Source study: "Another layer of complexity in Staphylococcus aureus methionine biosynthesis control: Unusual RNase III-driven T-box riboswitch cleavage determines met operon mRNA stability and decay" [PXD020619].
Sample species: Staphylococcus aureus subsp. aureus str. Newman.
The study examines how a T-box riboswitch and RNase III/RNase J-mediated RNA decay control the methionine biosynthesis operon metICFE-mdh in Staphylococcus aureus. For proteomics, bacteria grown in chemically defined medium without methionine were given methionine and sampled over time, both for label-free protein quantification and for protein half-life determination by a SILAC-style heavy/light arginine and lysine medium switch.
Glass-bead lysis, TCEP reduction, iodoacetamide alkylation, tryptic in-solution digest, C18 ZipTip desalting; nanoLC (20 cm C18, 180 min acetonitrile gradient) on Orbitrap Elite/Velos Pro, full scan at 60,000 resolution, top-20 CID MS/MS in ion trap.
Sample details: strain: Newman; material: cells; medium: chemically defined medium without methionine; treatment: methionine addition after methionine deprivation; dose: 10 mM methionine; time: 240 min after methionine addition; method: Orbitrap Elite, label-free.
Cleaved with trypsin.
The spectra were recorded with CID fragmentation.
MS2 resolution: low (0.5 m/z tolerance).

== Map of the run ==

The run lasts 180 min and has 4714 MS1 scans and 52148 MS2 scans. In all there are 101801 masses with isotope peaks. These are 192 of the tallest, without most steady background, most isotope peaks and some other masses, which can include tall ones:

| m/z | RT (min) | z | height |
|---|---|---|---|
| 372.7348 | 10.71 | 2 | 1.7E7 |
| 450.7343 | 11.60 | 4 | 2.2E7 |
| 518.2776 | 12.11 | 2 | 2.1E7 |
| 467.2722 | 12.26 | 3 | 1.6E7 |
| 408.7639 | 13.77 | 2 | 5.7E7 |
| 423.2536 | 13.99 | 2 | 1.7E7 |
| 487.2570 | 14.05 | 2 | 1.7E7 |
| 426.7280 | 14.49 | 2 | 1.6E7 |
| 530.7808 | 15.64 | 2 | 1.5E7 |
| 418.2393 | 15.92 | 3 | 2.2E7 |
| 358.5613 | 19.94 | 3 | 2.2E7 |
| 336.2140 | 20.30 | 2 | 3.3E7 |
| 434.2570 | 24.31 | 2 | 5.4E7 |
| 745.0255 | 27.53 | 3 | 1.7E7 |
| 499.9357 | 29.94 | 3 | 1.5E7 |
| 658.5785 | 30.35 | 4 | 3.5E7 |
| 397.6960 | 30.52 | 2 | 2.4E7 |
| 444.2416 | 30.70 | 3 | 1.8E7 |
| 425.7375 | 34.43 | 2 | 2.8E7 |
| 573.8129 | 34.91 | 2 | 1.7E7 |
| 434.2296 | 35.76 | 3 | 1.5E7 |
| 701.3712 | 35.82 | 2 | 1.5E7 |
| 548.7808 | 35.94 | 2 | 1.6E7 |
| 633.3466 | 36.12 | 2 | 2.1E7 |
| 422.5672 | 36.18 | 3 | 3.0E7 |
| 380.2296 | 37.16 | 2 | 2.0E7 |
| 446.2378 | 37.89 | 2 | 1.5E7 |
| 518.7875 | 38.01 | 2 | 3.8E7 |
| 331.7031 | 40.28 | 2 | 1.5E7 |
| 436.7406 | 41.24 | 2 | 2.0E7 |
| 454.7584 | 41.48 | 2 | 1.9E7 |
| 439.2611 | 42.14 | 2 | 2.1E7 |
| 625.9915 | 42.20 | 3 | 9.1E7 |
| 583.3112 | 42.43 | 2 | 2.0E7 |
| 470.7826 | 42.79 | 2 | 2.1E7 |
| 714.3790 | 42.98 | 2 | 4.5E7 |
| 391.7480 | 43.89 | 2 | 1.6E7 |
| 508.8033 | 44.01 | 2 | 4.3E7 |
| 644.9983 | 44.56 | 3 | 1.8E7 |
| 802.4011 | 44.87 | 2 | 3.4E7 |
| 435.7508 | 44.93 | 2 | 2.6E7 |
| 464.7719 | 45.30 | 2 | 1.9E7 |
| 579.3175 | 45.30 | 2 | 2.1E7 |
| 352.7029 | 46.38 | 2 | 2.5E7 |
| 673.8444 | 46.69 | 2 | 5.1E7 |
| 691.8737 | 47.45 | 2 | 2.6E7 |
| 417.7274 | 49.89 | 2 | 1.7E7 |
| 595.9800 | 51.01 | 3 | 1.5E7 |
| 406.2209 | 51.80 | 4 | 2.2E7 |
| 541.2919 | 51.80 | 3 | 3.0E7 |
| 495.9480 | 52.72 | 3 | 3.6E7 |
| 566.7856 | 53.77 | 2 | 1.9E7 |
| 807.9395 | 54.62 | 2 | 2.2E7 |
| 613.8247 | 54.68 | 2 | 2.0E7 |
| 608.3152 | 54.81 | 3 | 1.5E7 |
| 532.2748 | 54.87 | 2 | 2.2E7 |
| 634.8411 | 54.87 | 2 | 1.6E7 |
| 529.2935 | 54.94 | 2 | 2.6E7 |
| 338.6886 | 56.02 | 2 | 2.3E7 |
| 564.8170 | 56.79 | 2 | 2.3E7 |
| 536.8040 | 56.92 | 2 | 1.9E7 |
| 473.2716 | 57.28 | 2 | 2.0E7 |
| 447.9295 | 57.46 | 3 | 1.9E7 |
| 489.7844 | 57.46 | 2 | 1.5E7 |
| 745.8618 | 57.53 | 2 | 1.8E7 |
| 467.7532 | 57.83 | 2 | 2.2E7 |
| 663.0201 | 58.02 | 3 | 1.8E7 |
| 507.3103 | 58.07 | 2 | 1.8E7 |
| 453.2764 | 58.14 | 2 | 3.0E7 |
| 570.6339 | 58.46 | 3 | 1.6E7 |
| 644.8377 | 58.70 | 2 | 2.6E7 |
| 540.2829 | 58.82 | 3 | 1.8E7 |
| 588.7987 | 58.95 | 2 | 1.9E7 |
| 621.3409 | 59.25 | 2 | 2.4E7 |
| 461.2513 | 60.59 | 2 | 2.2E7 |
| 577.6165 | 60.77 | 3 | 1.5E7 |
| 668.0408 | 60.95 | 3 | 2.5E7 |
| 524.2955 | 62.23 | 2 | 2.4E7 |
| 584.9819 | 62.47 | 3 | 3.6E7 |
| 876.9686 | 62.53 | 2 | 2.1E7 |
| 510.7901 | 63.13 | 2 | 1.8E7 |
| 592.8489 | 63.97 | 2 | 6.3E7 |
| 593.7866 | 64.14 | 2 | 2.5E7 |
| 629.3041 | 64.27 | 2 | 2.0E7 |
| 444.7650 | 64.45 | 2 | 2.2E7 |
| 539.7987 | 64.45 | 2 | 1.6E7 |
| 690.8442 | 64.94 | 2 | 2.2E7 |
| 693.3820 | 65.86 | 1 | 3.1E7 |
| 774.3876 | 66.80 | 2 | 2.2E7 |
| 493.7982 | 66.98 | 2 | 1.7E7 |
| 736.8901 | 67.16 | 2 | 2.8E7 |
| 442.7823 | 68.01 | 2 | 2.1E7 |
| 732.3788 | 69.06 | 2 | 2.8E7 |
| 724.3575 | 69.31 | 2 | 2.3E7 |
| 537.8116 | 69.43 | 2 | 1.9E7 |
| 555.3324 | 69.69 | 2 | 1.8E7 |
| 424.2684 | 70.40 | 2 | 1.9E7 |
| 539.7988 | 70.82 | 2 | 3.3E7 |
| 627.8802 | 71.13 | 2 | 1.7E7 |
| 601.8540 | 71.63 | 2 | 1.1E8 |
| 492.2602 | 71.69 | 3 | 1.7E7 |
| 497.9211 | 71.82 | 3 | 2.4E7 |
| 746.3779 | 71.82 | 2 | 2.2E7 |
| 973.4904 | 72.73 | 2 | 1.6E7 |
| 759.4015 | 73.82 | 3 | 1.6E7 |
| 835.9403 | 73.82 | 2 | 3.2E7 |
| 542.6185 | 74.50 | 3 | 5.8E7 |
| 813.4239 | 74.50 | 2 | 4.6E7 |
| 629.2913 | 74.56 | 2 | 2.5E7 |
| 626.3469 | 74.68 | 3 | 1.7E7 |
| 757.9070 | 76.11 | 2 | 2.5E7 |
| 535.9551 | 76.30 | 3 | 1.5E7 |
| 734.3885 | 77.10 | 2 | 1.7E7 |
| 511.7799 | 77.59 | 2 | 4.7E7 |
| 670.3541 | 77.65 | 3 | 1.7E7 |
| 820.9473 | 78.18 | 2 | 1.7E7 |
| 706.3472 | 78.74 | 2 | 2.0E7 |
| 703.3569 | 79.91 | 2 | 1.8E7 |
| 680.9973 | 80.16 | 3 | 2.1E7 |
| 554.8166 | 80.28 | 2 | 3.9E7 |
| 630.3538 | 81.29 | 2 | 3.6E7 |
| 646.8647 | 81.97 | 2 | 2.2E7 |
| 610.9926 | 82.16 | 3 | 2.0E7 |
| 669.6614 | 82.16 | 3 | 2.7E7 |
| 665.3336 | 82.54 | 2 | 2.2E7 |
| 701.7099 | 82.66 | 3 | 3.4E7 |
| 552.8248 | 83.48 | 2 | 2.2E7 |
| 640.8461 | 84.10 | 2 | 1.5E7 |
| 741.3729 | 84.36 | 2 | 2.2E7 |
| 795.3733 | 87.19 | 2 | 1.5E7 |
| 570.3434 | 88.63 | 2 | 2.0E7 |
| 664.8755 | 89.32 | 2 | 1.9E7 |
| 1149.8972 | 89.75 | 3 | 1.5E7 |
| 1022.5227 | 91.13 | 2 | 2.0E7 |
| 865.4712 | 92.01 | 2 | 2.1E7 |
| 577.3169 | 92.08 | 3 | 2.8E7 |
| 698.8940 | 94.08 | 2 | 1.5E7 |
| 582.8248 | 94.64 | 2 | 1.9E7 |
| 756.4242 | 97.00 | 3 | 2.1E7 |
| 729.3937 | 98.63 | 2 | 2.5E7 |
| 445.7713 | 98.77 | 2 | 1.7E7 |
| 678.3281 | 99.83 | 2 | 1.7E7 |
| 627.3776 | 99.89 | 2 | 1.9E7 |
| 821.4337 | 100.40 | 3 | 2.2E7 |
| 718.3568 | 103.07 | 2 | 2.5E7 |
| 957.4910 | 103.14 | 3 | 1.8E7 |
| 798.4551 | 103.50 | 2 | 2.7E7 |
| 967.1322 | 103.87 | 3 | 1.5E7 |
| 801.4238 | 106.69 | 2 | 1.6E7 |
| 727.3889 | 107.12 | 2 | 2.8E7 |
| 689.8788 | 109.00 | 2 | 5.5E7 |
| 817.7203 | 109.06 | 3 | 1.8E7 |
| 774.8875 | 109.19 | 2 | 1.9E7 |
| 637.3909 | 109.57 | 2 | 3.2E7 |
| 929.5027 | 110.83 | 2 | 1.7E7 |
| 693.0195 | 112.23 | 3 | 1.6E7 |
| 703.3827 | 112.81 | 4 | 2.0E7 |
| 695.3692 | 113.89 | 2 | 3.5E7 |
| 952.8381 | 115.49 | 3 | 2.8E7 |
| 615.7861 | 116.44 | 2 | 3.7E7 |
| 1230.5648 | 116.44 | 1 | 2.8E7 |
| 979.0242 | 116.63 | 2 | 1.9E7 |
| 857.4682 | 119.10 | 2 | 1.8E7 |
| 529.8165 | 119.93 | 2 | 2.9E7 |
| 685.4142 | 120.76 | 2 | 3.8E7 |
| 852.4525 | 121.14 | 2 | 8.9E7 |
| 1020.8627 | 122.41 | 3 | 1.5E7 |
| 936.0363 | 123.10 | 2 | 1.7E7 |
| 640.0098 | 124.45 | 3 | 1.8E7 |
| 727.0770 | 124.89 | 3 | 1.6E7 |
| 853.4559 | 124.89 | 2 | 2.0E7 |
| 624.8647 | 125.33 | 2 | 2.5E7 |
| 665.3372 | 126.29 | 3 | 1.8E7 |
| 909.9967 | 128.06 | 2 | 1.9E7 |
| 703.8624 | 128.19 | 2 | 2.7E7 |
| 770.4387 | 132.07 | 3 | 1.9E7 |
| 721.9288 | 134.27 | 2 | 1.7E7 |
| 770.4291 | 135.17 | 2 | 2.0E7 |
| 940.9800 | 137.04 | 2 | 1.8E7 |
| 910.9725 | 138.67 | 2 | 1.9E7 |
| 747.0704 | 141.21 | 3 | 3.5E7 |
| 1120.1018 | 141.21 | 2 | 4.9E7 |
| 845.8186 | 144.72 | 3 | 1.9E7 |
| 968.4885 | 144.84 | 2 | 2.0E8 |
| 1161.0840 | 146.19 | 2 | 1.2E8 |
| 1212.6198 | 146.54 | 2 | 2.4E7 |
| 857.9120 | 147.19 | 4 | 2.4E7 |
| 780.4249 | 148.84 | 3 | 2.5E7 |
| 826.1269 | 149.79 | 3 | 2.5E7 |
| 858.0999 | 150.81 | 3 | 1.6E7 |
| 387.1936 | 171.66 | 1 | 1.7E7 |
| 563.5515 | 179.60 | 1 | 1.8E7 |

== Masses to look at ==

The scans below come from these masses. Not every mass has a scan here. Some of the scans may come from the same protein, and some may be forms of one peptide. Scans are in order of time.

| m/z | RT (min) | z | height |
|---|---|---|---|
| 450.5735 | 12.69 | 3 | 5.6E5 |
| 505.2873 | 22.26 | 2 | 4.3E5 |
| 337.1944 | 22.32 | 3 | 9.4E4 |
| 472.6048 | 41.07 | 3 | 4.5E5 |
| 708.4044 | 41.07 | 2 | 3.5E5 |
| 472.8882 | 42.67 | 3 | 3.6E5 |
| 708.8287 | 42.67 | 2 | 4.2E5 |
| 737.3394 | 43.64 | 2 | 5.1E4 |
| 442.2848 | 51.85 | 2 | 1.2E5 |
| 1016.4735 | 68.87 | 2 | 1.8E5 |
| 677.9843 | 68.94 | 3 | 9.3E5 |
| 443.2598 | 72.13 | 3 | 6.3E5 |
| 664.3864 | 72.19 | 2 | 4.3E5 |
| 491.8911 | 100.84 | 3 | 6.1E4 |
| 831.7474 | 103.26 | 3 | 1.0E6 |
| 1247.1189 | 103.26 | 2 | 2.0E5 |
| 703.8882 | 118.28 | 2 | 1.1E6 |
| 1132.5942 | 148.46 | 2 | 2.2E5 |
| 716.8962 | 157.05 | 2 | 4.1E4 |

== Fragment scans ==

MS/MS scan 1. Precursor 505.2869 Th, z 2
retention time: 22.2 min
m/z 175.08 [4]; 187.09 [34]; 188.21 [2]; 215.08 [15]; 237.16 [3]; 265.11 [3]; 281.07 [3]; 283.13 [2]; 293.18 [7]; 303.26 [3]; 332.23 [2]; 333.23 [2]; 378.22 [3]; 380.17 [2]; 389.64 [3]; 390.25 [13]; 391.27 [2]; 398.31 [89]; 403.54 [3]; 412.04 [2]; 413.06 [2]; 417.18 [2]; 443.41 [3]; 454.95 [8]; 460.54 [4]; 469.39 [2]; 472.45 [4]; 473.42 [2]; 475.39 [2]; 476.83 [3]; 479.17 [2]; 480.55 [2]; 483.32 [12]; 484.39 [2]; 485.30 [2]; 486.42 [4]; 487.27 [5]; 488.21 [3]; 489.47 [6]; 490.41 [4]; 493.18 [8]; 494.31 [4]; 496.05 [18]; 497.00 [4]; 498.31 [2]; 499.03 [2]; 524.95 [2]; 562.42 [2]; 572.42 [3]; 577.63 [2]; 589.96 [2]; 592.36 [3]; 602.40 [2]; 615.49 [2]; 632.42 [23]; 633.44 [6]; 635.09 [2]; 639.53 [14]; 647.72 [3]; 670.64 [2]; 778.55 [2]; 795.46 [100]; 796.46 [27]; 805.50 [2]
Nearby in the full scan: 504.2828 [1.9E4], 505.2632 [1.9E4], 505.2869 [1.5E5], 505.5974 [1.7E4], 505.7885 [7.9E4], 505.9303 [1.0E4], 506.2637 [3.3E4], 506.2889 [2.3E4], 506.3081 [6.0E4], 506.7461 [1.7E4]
Call: TIYEISKR 0.99
Ions assigned: 795.46 y6, 398.31 y6 2+, 187.09 a2, 796.46 y6 M+1, 632.42 y5, 496.05 p-H2O 2+, 215.08 b2, 390.25 y3, 454.95 y7 2+, 633.44 y5 M+1, 175.08 y1, 592.36 a5, 378.22 b3, 303.26 y2, 391.27 y3 M+1

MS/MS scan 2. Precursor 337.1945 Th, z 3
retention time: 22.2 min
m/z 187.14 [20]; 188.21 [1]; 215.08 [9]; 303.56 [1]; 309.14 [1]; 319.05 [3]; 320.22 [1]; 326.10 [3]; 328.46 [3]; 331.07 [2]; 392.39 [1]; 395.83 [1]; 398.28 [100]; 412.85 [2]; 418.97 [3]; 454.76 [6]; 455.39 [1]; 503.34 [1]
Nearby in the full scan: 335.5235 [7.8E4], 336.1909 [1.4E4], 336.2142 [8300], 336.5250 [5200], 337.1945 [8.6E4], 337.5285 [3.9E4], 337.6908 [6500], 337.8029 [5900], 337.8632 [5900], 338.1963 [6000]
Same neutral mass as scan 1, in a different charge state and at about the same time. The peaks in common include that scan's b2, y6 2+ and y7 2+.
Call: TIYEISKR 0.99
Ions assigned: 398.28 y6 2+, 187.14 a2, 215.08 b2, 454.76 y7 2+

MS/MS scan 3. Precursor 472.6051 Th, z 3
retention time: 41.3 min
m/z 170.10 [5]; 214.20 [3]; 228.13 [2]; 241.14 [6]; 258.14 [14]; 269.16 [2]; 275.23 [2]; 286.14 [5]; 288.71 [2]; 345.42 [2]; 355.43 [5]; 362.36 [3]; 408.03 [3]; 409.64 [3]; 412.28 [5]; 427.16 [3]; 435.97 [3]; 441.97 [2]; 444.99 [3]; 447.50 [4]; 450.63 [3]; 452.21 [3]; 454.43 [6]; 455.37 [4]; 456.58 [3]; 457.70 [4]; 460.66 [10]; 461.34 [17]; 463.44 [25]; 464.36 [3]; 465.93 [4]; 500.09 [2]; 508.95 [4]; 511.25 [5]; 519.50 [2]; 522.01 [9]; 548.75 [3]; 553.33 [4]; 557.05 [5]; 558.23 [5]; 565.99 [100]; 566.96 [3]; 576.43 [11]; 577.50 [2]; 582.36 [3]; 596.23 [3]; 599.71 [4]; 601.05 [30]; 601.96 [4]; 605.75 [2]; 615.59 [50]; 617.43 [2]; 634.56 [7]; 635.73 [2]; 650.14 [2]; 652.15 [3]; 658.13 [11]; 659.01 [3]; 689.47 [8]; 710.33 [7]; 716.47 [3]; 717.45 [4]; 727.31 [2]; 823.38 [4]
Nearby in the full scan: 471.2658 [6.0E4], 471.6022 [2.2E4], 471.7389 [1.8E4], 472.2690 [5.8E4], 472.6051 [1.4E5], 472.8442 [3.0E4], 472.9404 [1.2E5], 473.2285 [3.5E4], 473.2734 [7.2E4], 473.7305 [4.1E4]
Call: WVNQAQLLTSKK 0.99
Ions assigned: 565.99 y10 2+, 615.59 y11 2+, 463.44 y4, 258.14 a2 or y2-NH3, 576.43 y5, 689.47 y6, 286.14 b2, 464.36 y4 M+1, 362.36 y3, 727.31 b6, 275.23 y2, 577.50 y5 M+1

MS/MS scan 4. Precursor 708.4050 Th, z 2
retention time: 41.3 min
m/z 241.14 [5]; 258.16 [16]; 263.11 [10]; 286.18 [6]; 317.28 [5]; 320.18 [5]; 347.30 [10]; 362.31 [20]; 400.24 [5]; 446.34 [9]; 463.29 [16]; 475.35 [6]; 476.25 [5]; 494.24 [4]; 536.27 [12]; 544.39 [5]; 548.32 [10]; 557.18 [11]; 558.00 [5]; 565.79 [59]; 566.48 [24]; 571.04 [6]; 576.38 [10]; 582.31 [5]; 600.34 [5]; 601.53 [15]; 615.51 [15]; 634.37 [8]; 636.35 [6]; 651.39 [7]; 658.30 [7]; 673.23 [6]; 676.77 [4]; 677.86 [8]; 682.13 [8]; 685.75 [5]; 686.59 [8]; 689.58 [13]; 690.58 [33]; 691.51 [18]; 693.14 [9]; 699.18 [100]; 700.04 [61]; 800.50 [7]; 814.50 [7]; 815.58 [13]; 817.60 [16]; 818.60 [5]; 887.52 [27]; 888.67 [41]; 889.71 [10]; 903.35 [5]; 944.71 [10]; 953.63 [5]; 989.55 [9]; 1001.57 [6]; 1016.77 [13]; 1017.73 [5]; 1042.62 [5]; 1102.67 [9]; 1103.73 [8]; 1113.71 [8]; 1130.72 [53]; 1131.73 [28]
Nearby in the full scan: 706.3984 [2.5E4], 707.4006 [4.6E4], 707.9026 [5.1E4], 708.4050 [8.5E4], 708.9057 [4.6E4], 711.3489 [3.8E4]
Same neutral mass as scan 3, in a different charge state and at about the same time. Recurring here: scan 3's b2, y3, y4, y5, y6, y10 2+ and y11 2+.
Call: WVNQAQLLTSKK 0.99
Ions assigned: 699.18 p-H2O 2+, 565.79 y10 2+, 1130.72 y10, 888.67 y8, 1131.73 y10 M+1, 362.31 y3, 817.60 y7, 258.16 a2 or y2-NH3, 463.29 y4, 615.51 y11 2+, 689.58 y6, 1016.77 y9, 576.38 y5, 889.71 y8 M+1, 446.34 y4-NH3, 800.50 y7-NH3, 286.18 b2, 1017.73 y9 M+1, 400.24 b3, 818.60 y7 M+1, 582.31 b5-NH3, 953.63 b8

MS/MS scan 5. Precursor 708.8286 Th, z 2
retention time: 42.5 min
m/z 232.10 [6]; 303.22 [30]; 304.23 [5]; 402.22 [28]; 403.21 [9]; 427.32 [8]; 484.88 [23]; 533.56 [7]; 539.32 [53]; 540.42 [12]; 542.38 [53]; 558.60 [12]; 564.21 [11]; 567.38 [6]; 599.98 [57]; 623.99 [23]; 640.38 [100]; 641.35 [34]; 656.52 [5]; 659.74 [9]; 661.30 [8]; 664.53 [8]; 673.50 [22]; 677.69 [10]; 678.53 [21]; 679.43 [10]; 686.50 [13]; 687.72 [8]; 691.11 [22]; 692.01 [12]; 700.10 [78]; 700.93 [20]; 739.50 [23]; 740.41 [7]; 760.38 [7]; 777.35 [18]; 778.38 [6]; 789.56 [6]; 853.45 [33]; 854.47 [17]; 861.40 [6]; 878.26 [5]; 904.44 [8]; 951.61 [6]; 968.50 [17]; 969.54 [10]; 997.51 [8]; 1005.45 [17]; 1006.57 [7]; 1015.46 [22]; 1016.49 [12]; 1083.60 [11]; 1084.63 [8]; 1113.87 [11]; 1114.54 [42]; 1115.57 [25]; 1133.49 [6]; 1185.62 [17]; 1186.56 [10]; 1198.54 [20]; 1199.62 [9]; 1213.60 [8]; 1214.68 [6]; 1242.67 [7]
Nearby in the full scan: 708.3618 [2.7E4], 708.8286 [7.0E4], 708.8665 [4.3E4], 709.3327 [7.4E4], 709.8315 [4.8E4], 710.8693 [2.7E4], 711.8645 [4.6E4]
Call: AFDDDNVTHVAGR 0.99
Ions assigned: 640.38 y6, 700.10 p-H2O 2+, 599.98 y11 2+, 539.32 y5, 542.38 y10 2+, 1114.54 b10, 641.35 y6 M+1, 853.45 y8, 303.22 y3, 402.22 y4, 1115.57 b10 M+1, 739.50 y7, 484.88 y9 2+, 1015.46 b9, 673.50 y12 2+, 1198.54 y11, 777.35 b7, 854.47 y8 M+1, 1185.62 b11, 968.50 y9, 540.42 y5 M+1, 1016.49 b9 M+1, 1083.60 y10, 564.21 b5, 969.54 y9 M+1, 1186.56 b11 M+1, 1199.62 y11 M+1, 403.21 y4 M+1, 427.32 y8 2+, 664.53 y12-H2O 2+, 1084.63 y10 M+1, 661.30 b6-NH3, 997.51 b9-H2O, 740.41 y7 M+1, 760.38 b7-NH3, 1242.67 b12, 778.38 b7 M+1, 232.10 y2, 951.61 y9-NH3, 861.40 b8-NH3, 878.26 b8

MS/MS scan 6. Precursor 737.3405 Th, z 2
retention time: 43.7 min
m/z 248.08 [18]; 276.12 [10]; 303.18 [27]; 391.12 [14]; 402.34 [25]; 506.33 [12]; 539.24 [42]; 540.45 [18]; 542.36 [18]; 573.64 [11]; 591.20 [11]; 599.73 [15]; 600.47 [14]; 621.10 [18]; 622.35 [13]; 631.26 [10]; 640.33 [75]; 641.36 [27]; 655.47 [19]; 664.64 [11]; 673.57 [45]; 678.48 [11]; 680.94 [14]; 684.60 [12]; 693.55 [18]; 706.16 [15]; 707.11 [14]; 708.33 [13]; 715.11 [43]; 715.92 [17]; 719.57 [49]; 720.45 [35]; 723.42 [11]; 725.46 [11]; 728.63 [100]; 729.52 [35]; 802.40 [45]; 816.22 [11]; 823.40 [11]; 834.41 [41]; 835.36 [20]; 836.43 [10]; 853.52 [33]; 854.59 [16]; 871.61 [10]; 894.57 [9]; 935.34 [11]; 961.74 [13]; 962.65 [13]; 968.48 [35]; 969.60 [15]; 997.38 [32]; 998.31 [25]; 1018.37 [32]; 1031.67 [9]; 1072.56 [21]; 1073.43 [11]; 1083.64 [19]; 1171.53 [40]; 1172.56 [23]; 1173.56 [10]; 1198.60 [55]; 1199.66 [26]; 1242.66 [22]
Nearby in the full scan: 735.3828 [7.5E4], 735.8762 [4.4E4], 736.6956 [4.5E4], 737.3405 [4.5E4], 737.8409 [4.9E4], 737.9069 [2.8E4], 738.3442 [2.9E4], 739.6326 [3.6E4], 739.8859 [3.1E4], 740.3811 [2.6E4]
Relative to scan 5, this peptide measures about 57.02 Da heavier. The peaks in common include scan 5's y5, y6, y8, y9, y10, y10 2+, y11 and y12 2+. Shifted by that mass: scan 5's b7 to 834.41, b8 to 935.34, b9 to 1072.56, b10 to 1171.53, b11 to 1242.66.
Call: [Carbamidomethyl]-AFDDDNVTHVAGR 0.85
Ions assigned: 728.63 p-H2O 2+, 640.33 y6, 1198.60 y11, 673.57 y12 2+, 539.24 y5, 834.41 b7, 1171.53 b10, 968.48 y9, 853.52 y8, 641.36 y6 M+1, 303.18 y3, 1199.66 y11 M+1, 402.34 y4, 1172.56 b10 M+1, 1242.66 b11, 1072.56 b9, 835.36 b7 M+1, 1083.64 y10, 542.36 y10 2+, 854.59 y8 M+1, 969.60 y9 M+1, 391.12 b3, 506.33 b4, 1073.43 b9 M+1, 935.34 b8, 276.12 b2

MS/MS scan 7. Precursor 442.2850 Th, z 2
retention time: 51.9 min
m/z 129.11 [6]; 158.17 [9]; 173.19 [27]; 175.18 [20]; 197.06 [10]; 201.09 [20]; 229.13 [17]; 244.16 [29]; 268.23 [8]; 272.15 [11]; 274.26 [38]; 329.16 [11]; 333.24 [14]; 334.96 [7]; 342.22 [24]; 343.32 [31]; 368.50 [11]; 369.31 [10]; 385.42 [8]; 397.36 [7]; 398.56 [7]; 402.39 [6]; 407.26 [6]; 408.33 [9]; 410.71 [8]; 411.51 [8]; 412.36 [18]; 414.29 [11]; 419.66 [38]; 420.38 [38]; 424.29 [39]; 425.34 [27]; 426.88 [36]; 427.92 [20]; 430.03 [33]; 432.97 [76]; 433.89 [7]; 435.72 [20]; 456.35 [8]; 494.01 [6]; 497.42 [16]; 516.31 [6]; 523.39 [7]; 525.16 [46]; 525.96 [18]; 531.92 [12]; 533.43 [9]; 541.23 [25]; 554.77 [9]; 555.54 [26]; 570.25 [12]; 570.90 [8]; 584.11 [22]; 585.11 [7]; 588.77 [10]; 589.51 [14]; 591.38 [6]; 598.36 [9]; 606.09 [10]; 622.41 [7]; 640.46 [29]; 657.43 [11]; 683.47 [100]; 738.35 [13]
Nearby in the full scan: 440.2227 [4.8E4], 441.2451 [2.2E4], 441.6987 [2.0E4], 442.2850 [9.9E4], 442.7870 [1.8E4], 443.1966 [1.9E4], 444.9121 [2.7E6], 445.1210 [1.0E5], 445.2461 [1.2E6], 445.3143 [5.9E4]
Call: SIQVLVPK 0.99
Ions assigned: 683.47 y6, 432.97 p-H2O 2+, 343.32 y3, 244.16 y2, 640.46 b6, 173.19 a2, 555.54 y5, 541.23 b5, 342.22 y6 2+, 201.09 b2, 329.16 b3, 456.35 y4, 523.39 b5-H2O, 622.41 b6-H2O, 129.11 y1-H2O

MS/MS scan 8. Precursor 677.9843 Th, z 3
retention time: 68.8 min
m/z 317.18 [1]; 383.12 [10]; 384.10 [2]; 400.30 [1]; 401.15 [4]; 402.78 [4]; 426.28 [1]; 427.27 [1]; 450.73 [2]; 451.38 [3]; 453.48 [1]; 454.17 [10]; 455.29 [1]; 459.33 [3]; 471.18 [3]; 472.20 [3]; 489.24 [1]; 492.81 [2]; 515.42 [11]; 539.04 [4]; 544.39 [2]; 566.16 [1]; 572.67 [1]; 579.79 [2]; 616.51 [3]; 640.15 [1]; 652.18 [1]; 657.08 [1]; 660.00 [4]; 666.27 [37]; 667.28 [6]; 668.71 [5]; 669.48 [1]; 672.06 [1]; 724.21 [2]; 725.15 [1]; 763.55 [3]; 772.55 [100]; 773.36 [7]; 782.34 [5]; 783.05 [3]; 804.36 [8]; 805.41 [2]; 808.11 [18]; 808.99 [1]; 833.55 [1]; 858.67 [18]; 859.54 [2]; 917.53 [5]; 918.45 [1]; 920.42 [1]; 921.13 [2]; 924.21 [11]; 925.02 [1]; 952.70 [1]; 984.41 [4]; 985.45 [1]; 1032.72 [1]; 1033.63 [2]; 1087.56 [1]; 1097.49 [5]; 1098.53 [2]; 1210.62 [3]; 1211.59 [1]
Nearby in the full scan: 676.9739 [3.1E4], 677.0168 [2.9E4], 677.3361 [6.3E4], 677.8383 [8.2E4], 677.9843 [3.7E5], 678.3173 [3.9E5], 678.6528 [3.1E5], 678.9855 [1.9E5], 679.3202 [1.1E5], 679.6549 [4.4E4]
Call: QGMTAPQC[Carbamidomethyl]AGIIHTDFER 0.99
Ions assigned: 772.55 y13 2+, 858.67 y15 2+, 808.11 y14 2+, 924.21 y16 2+, 515.42 y13 3+, 804.36 y6, 1097.49 b11-H2O, 917.53 y7, 782.34 b15-H2O 2+, 402.78 y6 2+, 660.00 y11 2+, 984.41 b10-H2O, 401.15 b4-NH3, 539.04 y14 3+, 471.18 b5-H2O, 616.51 y16 3+, 459.33 y7 2+, 763.55 y13-H2O 2+, 1210.62 b12-H2O, 451.38 y3, 544.39 y9 2+, 805.41 y6 M+1, 1098.53 b11-H2O M+1, 1211.59 b12-H2O M+1, 985.45 b10-H2O M+1, 918.45 y7 M+1

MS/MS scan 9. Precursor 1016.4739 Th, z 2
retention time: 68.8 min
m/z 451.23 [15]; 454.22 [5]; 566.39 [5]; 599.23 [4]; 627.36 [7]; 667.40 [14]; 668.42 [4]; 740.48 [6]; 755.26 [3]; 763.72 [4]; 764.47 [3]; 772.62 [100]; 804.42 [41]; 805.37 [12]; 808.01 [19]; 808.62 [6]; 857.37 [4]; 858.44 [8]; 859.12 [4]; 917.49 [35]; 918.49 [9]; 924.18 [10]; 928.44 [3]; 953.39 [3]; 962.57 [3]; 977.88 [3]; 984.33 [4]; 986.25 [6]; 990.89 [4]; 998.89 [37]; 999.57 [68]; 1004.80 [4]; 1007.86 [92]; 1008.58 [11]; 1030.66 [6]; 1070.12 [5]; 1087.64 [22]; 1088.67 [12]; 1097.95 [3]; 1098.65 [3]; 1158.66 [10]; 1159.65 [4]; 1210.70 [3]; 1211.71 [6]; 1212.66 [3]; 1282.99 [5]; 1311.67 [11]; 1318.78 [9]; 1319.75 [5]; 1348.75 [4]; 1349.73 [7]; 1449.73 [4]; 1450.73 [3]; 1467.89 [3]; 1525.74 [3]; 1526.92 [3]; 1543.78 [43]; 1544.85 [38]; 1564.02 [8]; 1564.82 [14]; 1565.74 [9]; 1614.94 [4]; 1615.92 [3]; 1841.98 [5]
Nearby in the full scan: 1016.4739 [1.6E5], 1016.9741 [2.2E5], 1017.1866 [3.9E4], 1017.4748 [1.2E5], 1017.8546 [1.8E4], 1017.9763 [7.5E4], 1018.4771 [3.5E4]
Same neutral mass as scan 8, in a different charge state and at about the same time. Shared peaks include scan 8's y3, y6, y7, y13 2+, y14 2+, y15 2+ and y16 2+.
Call: QGMTAPQC[Carbamidomethyl]AGIIHTDFER 0.99
Ions assigned: 772.62 y13 2+, 1007.86 p-H2O 2+, 1543.78 y13, 804.42 y6, 1544.85 y13 M+1, 917.49 y7, 1087.64 y9, 808.01 y14 2+, 451.23 y3, 1564.82 b15-NH3, 667.40 y5, 805.37 y6 M+1, 1088.67 y9 M+1, 924.18 y16 2+, 1158.66 y10, 1565.74 b15-NH3 M+1, 918.49 y7 M+1, 1318.78 y11, 858.44 y15 2+, 1030.66 y8, 1211.71 b12-NH3, 1319.75 y11 M+1, 566.39 y4, 1614.94 y14, 1159.65 y10 M+1, 857.37 b8-NH3, 1348.75 b13-NH3, 668.42 y5 M+1, 1449.73 b14-NH3, 1210.70 b12-H2O, 1098.65 b11-NH3, 1615.92 y14 M+1, 1525.74 y13-H2O, 1450.73 b14-NH3 M+1, 1526.92 y13-H2O M+1, 928.44 b9-NH3, 1212.66 b12-NH3 M+1

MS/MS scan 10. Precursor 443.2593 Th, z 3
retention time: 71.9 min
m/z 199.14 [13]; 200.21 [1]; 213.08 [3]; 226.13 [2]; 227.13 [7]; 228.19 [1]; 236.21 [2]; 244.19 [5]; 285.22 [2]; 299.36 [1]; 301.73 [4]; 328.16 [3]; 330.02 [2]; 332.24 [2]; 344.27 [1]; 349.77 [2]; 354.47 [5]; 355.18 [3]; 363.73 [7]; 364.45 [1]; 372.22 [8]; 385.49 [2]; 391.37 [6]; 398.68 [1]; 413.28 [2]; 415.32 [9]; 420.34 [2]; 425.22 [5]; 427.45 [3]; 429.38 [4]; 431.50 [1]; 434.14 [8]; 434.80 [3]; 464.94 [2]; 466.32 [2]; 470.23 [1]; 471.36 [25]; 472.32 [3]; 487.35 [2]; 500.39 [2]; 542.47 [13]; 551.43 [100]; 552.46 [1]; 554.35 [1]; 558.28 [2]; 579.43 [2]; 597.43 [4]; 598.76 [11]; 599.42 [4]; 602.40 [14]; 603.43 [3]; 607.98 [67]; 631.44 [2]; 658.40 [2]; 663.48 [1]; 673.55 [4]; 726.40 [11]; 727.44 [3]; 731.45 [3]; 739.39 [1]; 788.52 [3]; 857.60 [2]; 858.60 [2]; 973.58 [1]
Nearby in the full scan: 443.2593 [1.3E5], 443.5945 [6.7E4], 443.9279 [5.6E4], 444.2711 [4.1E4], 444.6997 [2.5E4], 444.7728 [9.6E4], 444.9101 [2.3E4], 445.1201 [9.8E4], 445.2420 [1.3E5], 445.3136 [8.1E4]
Call: LLKLEEMVQPK 0.70 / LIKLEEMVQPK 0.30
The sequence fits with Ile and with Leu.
Ions assigned (best match): 551.43 y9 2+, 607.98 y10 2+, 471.36 y4, 602.40 y5, 542.47 y9-H2O 2+, 199.14 a2, 726.40 b6, 598.76 y10-H2O 2+, 372.22 y3, 363.73 b6 2+, 244.19 y2, 301.73 y5 2+, 429.38 b7 2+, 597.43 b5, 472.32 y4 M+1, 731.45 y6, 603.43 y5 M+1, 727.44 b6 M+1, 226.13 y2-H2O, 857.60 b7, 579.43 b5-H2O

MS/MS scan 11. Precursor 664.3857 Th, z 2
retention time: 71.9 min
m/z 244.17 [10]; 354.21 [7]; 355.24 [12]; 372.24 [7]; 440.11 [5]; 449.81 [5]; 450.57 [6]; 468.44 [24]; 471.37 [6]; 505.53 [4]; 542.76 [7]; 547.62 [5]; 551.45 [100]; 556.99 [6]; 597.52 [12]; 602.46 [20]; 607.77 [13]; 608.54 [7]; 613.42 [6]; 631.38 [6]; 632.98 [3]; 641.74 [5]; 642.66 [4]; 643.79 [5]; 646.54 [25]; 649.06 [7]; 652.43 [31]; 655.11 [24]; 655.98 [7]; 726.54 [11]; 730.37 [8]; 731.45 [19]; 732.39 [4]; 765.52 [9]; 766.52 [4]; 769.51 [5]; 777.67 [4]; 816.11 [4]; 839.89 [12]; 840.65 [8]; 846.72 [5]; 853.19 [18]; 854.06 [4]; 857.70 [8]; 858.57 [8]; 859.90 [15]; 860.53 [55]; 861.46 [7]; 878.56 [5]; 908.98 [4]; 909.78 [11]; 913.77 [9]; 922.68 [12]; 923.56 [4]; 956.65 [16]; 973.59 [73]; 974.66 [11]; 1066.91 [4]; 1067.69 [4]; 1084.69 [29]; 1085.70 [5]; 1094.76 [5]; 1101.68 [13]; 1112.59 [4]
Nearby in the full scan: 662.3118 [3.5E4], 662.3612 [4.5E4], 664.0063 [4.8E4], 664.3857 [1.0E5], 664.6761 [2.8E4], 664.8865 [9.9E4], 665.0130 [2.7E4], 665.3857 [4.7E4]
Call: LLKLEEMVQPK 0.70 / LIKLEEMVQPK 0.30
The sequence fits with Ile and with Leu.
Ions assigned (best match): 551.45 y9 2+, 973.59 y8, 860.53 y7, 1084.69 b9, 468.44 b4, 602.46 y5, 731.45 y6, 956.65 b8, 1101.68 y9, 355.24 y3-NH3 or b3, 597.52 b5, 974.66 y8 M+1, 726.54 b6, 244.17 y2, 857.70 b7, 861.46 y7 M+1, 372.24 y3, 354.21 y3-H2O, 471.37 y4, 450.57 b4-H2O, 1085.70 b9 M+1, 732.39 y6 M+1

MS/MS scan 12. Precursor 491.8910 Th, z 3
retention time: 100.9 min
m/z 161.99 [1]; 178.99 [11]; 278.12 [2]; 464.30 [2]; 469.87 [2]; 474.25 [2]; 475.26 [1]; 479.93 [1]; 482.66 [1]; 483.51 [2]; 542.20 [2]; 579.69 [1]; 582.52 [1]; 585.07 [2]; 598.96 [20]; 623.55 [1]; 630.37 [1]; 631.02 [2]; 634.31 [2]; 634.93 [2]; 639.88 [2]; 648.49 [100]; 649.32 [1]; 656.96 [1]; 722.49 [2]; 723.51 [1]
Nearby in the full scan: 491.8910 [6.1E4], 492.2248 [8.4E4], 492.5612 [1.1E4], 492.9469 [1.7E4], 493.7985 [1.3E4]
Call: DLDGHHFNFLVC[Carbamidomethyl] 0.90
Ions assigned: 648.49 b11 2+, 598.96 b10 2+, 178.99 y1, 278.12 y2

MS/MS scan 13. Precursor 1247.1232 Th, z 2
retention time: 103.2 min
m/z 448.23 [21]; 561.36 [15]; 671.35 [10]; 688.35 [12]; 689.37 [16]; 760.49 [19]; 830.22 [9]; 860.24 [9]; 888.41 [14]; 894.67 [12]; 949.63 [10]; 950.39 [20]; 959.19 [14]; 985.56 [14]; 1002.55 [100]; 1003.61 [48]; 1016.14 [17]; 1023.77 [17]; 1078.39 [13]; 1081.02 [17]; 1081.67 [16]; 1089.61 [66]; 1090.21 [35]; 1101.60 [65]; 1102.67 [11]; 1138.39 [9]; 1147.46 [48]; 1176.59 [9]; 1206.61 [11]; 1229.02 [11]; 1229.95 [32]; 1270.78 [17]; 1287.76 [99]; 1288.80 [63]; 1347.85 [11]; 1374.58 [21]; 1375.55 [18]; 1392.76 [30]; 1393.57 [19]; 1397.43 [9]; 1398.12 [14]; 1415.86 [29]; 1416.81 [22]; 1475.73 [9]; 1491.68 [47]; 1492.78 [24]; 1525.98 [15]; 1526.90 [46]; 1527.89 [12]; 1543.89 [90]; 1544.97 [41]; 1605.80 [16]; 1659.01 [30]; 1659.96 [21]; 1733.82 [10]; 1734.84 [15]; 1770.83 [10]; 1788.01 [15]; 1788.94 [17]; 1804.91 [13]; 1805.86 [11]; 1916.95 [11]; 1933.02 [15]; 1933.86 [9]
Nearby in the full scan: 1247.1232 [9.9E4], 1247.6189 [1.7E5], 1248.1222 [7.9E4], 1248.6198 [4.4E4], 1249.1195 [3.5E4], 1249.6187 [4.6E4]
Call: SIDFNEEDQKWVNQAQLLTSK 0.99
Ions assigned: 1002.55 y9, 1287.76 y11, 1543.89 y13, 1089.61 y18 2+, 1101.60 y10, 1288.80 y11 M+1, 1147.46 y19 2+, 1003.61 y9 M+1, 1491.68 b12, 1526.90 y13-NH3, 1544.97 y13 M+1, 1392.76 b11, 1659.01 y14, 1415.86 y12, 1492.78 b12 M+1, 1416.81 y12 M+1, 1374.58 b11-H2O, 448.23 y4, 1659.96 y14 M+1, 950.39 b8, 760.49 y7, 1393.57 b11 M+1, 1375.55 b11-H2O M+1, 1016.14 y17 2+, 1788.94 y15 M+1, 1270.78 y11-NH3, 1605.80 b13, 689.37 y6 or b6-NH3, 1933.02 b16, 561.36 y5, 1788.01 y15, 959.19 y16 2+, 985.56 y9-NH3, 888.41 y8, 1078.39 b9, 1804.91 b15, 688.35 b6-H2O, 894.67 y15 2+, 1527.89 y13-NH3 M+1, 1102.67 y10 M+1, 1805.86 b15 M+1, 1916.95 y16, 1206.61 b10, 671.35 y6-H2O, 1733.82 b14, 1933.86 b16 M+1, 830.22 y14 2+

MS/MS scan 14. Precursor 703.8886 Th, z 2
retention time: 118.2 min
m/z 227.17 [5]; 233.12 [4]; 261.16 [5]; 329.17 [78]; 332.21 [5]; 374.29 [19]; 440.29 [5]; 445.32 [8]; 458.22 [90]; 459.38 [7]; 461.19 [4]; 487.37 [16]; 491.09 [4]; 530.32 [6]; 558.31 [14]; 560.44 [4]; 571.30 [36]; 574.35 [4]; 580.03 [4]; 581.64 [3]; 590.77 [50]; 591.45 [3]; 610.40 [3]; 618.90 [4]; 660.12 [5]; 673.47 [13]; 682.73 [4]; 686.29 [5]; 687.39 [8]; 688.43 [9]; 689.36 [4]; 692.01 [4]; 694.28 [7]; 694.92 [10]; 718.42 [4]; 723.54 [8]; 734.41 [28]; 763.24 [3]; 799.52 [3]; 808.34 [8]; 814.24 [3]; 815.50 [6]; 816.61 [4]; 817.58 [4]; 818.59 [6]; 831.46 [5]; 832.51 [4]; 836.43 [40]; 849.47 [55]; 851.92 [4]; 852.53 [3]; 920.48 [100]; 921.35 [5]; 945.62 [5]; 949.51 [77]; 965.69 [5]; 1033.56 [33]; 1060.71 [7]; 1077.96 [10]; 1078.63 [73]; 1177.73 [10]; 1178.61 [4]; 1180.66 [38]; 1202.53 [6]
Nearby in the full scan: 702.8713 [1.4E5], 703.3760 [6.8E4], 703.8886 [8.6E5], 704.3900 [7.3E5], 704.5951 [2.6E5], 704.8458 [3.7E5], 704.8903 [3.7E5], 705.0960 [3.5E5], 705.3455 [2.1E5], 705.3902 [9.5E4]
Call: LIFIADYIEPGR 0.99
Ions assigned: 920.48 y8, 458.22 y4, 329.17 y3, 949.51 b8, 1078.63 b9, 849.47 y7, 590.77 y10 2+, 836.43 b7, 1180.66 y10, 571.30 y5, 1033.56 y9, 734.41 y6, 374.29 b3, 487.37 b4, 558.31 b5, 673.47 b6, 694.92 p-H2O 2+, 1060.71 b9-H2O, 818.59 b7-H2O, 530.32 a5, 227.17 b2, 831.46 y7-H2O, 440.29 y4-H2O, 921.35 y8 M+1

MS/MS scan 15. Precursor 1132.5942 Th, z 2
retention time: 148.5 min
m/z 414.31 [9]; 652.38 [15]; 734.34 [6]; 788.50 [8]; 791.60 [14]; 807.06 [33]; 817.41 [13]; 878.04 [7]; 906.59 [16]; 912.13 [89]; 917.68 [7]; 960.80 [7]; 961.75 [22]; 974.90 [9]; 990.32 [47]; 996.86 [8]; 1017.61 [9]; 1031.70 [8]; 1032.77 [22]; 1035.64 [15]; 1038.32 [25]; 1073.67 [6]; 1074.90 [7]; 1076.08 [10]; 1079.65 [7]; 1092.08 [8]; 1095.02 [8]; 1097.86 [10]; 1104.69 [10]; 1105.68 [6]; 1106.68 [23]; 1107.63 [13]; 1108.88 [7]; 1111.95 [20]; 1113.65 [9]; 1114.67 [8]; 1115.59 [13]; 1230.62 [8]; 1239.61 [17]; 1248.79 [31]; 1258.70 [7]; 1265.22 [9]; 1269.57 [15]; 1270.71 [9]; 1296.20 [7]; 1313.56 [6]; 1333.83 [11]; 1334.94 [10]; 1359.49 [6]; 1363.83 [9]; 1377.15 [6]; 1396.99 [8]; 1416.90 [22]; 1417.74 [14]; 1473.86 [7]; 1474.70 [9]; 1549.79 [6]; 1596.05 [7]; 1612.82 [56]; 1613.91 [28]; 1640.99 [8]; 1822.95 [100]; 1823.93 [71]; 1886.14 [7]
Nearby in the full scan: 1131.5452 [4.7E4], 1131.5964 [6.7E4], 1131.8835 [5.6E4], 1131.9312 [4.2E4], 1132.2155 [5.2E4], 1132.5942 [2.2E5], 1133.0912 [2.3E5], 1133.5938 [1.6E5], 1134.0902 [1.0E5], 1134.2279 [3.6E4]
Call: unknown

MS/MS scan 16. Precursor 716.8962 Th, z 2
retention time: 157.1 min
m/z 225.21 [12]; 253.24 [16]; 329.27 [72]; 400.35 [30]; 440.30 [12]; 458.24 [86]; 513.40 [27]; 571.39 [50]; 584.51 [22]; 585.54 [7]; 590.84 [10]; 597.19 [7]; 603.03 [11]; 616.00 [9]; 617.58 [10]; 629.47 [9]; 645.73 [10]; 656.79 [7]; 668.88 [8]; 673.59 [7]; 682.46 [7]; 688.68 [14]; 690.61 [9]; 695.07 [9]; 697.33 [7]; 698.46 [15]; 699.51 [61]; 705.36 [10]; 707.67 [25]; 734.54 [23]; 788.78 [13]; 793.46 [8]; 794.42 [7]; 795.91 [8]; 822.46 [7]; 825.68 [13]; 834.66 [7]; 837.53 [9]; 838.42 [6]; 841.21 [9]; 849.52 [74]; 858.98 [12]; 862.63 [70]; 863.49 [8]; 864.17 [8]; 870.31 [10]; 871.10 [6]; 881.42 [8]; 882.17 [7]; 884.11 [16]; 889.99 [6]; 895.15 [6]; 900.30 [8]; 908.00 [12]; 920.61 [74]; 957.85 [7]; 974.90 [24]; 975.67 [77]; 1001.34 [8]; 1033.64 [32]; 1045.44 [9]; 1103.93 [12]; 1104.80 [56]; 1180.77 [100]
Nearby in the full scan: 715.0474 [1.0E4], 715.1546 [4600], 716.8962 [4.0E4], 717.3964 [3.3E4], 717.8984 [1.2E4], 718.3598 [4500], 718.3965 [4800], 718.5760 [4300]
Compared with scan 14, this peptide measures about 26.02 Da heavier. Shared peaks include scan 14's y4, y5, y6, y7, y8, y9, y10 and y10 2+. Shifted by that mass: that scan's b2 to 253.24, b3 to 400.35, b4 to 513.40, b5 to 584.51, b6 to 699.51.
Call: [Delta:H(2)C(2)]-LIFIADYIEPGR 0.90
Ions assigned: 1180.77 y10, 458.24 y4, 975.67 b8, 849.52 y7, 920.61 y8, 329.27 y3, 862.63 b7, 699.51 b6, 1104.80 b9, 571.39 y5, 1033.64 y9, 400.35 b3, 513.40 b4, 734.54 y6, 584.51 b5, 253.24 b2, 225.21 a2, 440.30 y4-H2O, 590.84 y10 2+, 863.49 b7 M+1, 834.66 a7, 682.46 b6-NH3, 585.54 b5 M+1

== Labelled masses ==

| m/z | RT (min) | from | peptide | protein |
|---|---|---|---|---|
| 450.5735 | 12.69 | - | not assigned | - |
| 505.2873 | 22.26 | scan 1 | TIYEISKR | nadD |
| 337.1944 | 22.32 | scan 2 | TIYEISKR | nadD |
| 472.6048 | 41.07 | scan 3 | WVNQAQLLTSKK | ychF |
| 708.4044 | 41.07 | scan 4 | WVNQAQLLTSKK | ychF |
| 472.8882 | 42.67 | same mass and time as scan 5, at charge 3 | AFDDDNVTHVAGR | ychF |
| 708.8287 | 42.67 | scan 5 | AFDDDNVTHVAGR | ychF |
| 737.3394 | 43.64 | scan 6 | [Carbamidomethyl]-AFDDDNVTHVAGR | ychF |
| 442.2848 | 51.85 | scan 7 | SIQVLVPK | nadD |
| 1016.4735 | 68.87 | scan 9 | QGMTAPQC[Carbamidomethyl]AGIIHTDFER | ychF |
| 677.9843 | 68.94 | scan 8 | QGMTAPQC[Carbamidomethyl]AGIIHTDFER | ychF |
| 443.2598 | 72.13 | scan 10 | LLKLEEMVQPK (I or L uncertain) | ychF |
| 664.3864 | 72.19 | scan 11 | LLKLEEMVQPK (I or L uncertain) | ychF |
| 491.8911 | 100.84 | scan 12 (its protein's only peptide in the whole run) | DLDGHHFNFLVC[Carbamidomethyl] | Glyoxalase (A0A380EMB4) (rests on one peptide) |
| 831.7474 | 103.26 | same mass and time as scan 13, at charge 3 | SIDFNEEDQKWVNQAQLLTSK | ychF |
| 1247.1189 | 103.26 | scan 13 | SIDFNEEDQKWVNQAQLLTSK | ychF |
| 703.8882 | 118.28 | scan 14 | LIFIADYIEPGR | nadD |
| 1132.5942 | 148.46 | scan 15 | not assigned | - |
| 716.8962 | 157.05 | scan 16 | [Delta:H(2)C(2)]-LIFIADYIEPGR | nadD |

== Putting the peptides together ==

- Scans 1, 2, 7, 14 and 16: 3 peptides of Probable nicotinate-nucleotide adenylyltransferase (nadD, A0A2X2JV03). These scans cover residues 168-175, 308-319 and 340-347 of its 380 residues.
- Scans 3, 4, 5, 6, 8, 9, 10, 11 and 13: 5 peptides of Ribosome-binding ATPase YchF (ychF, A0A0H3K6X1). These scans cover residues 51-61, 106-118, 180-201 and 299-316 of its 365 residues.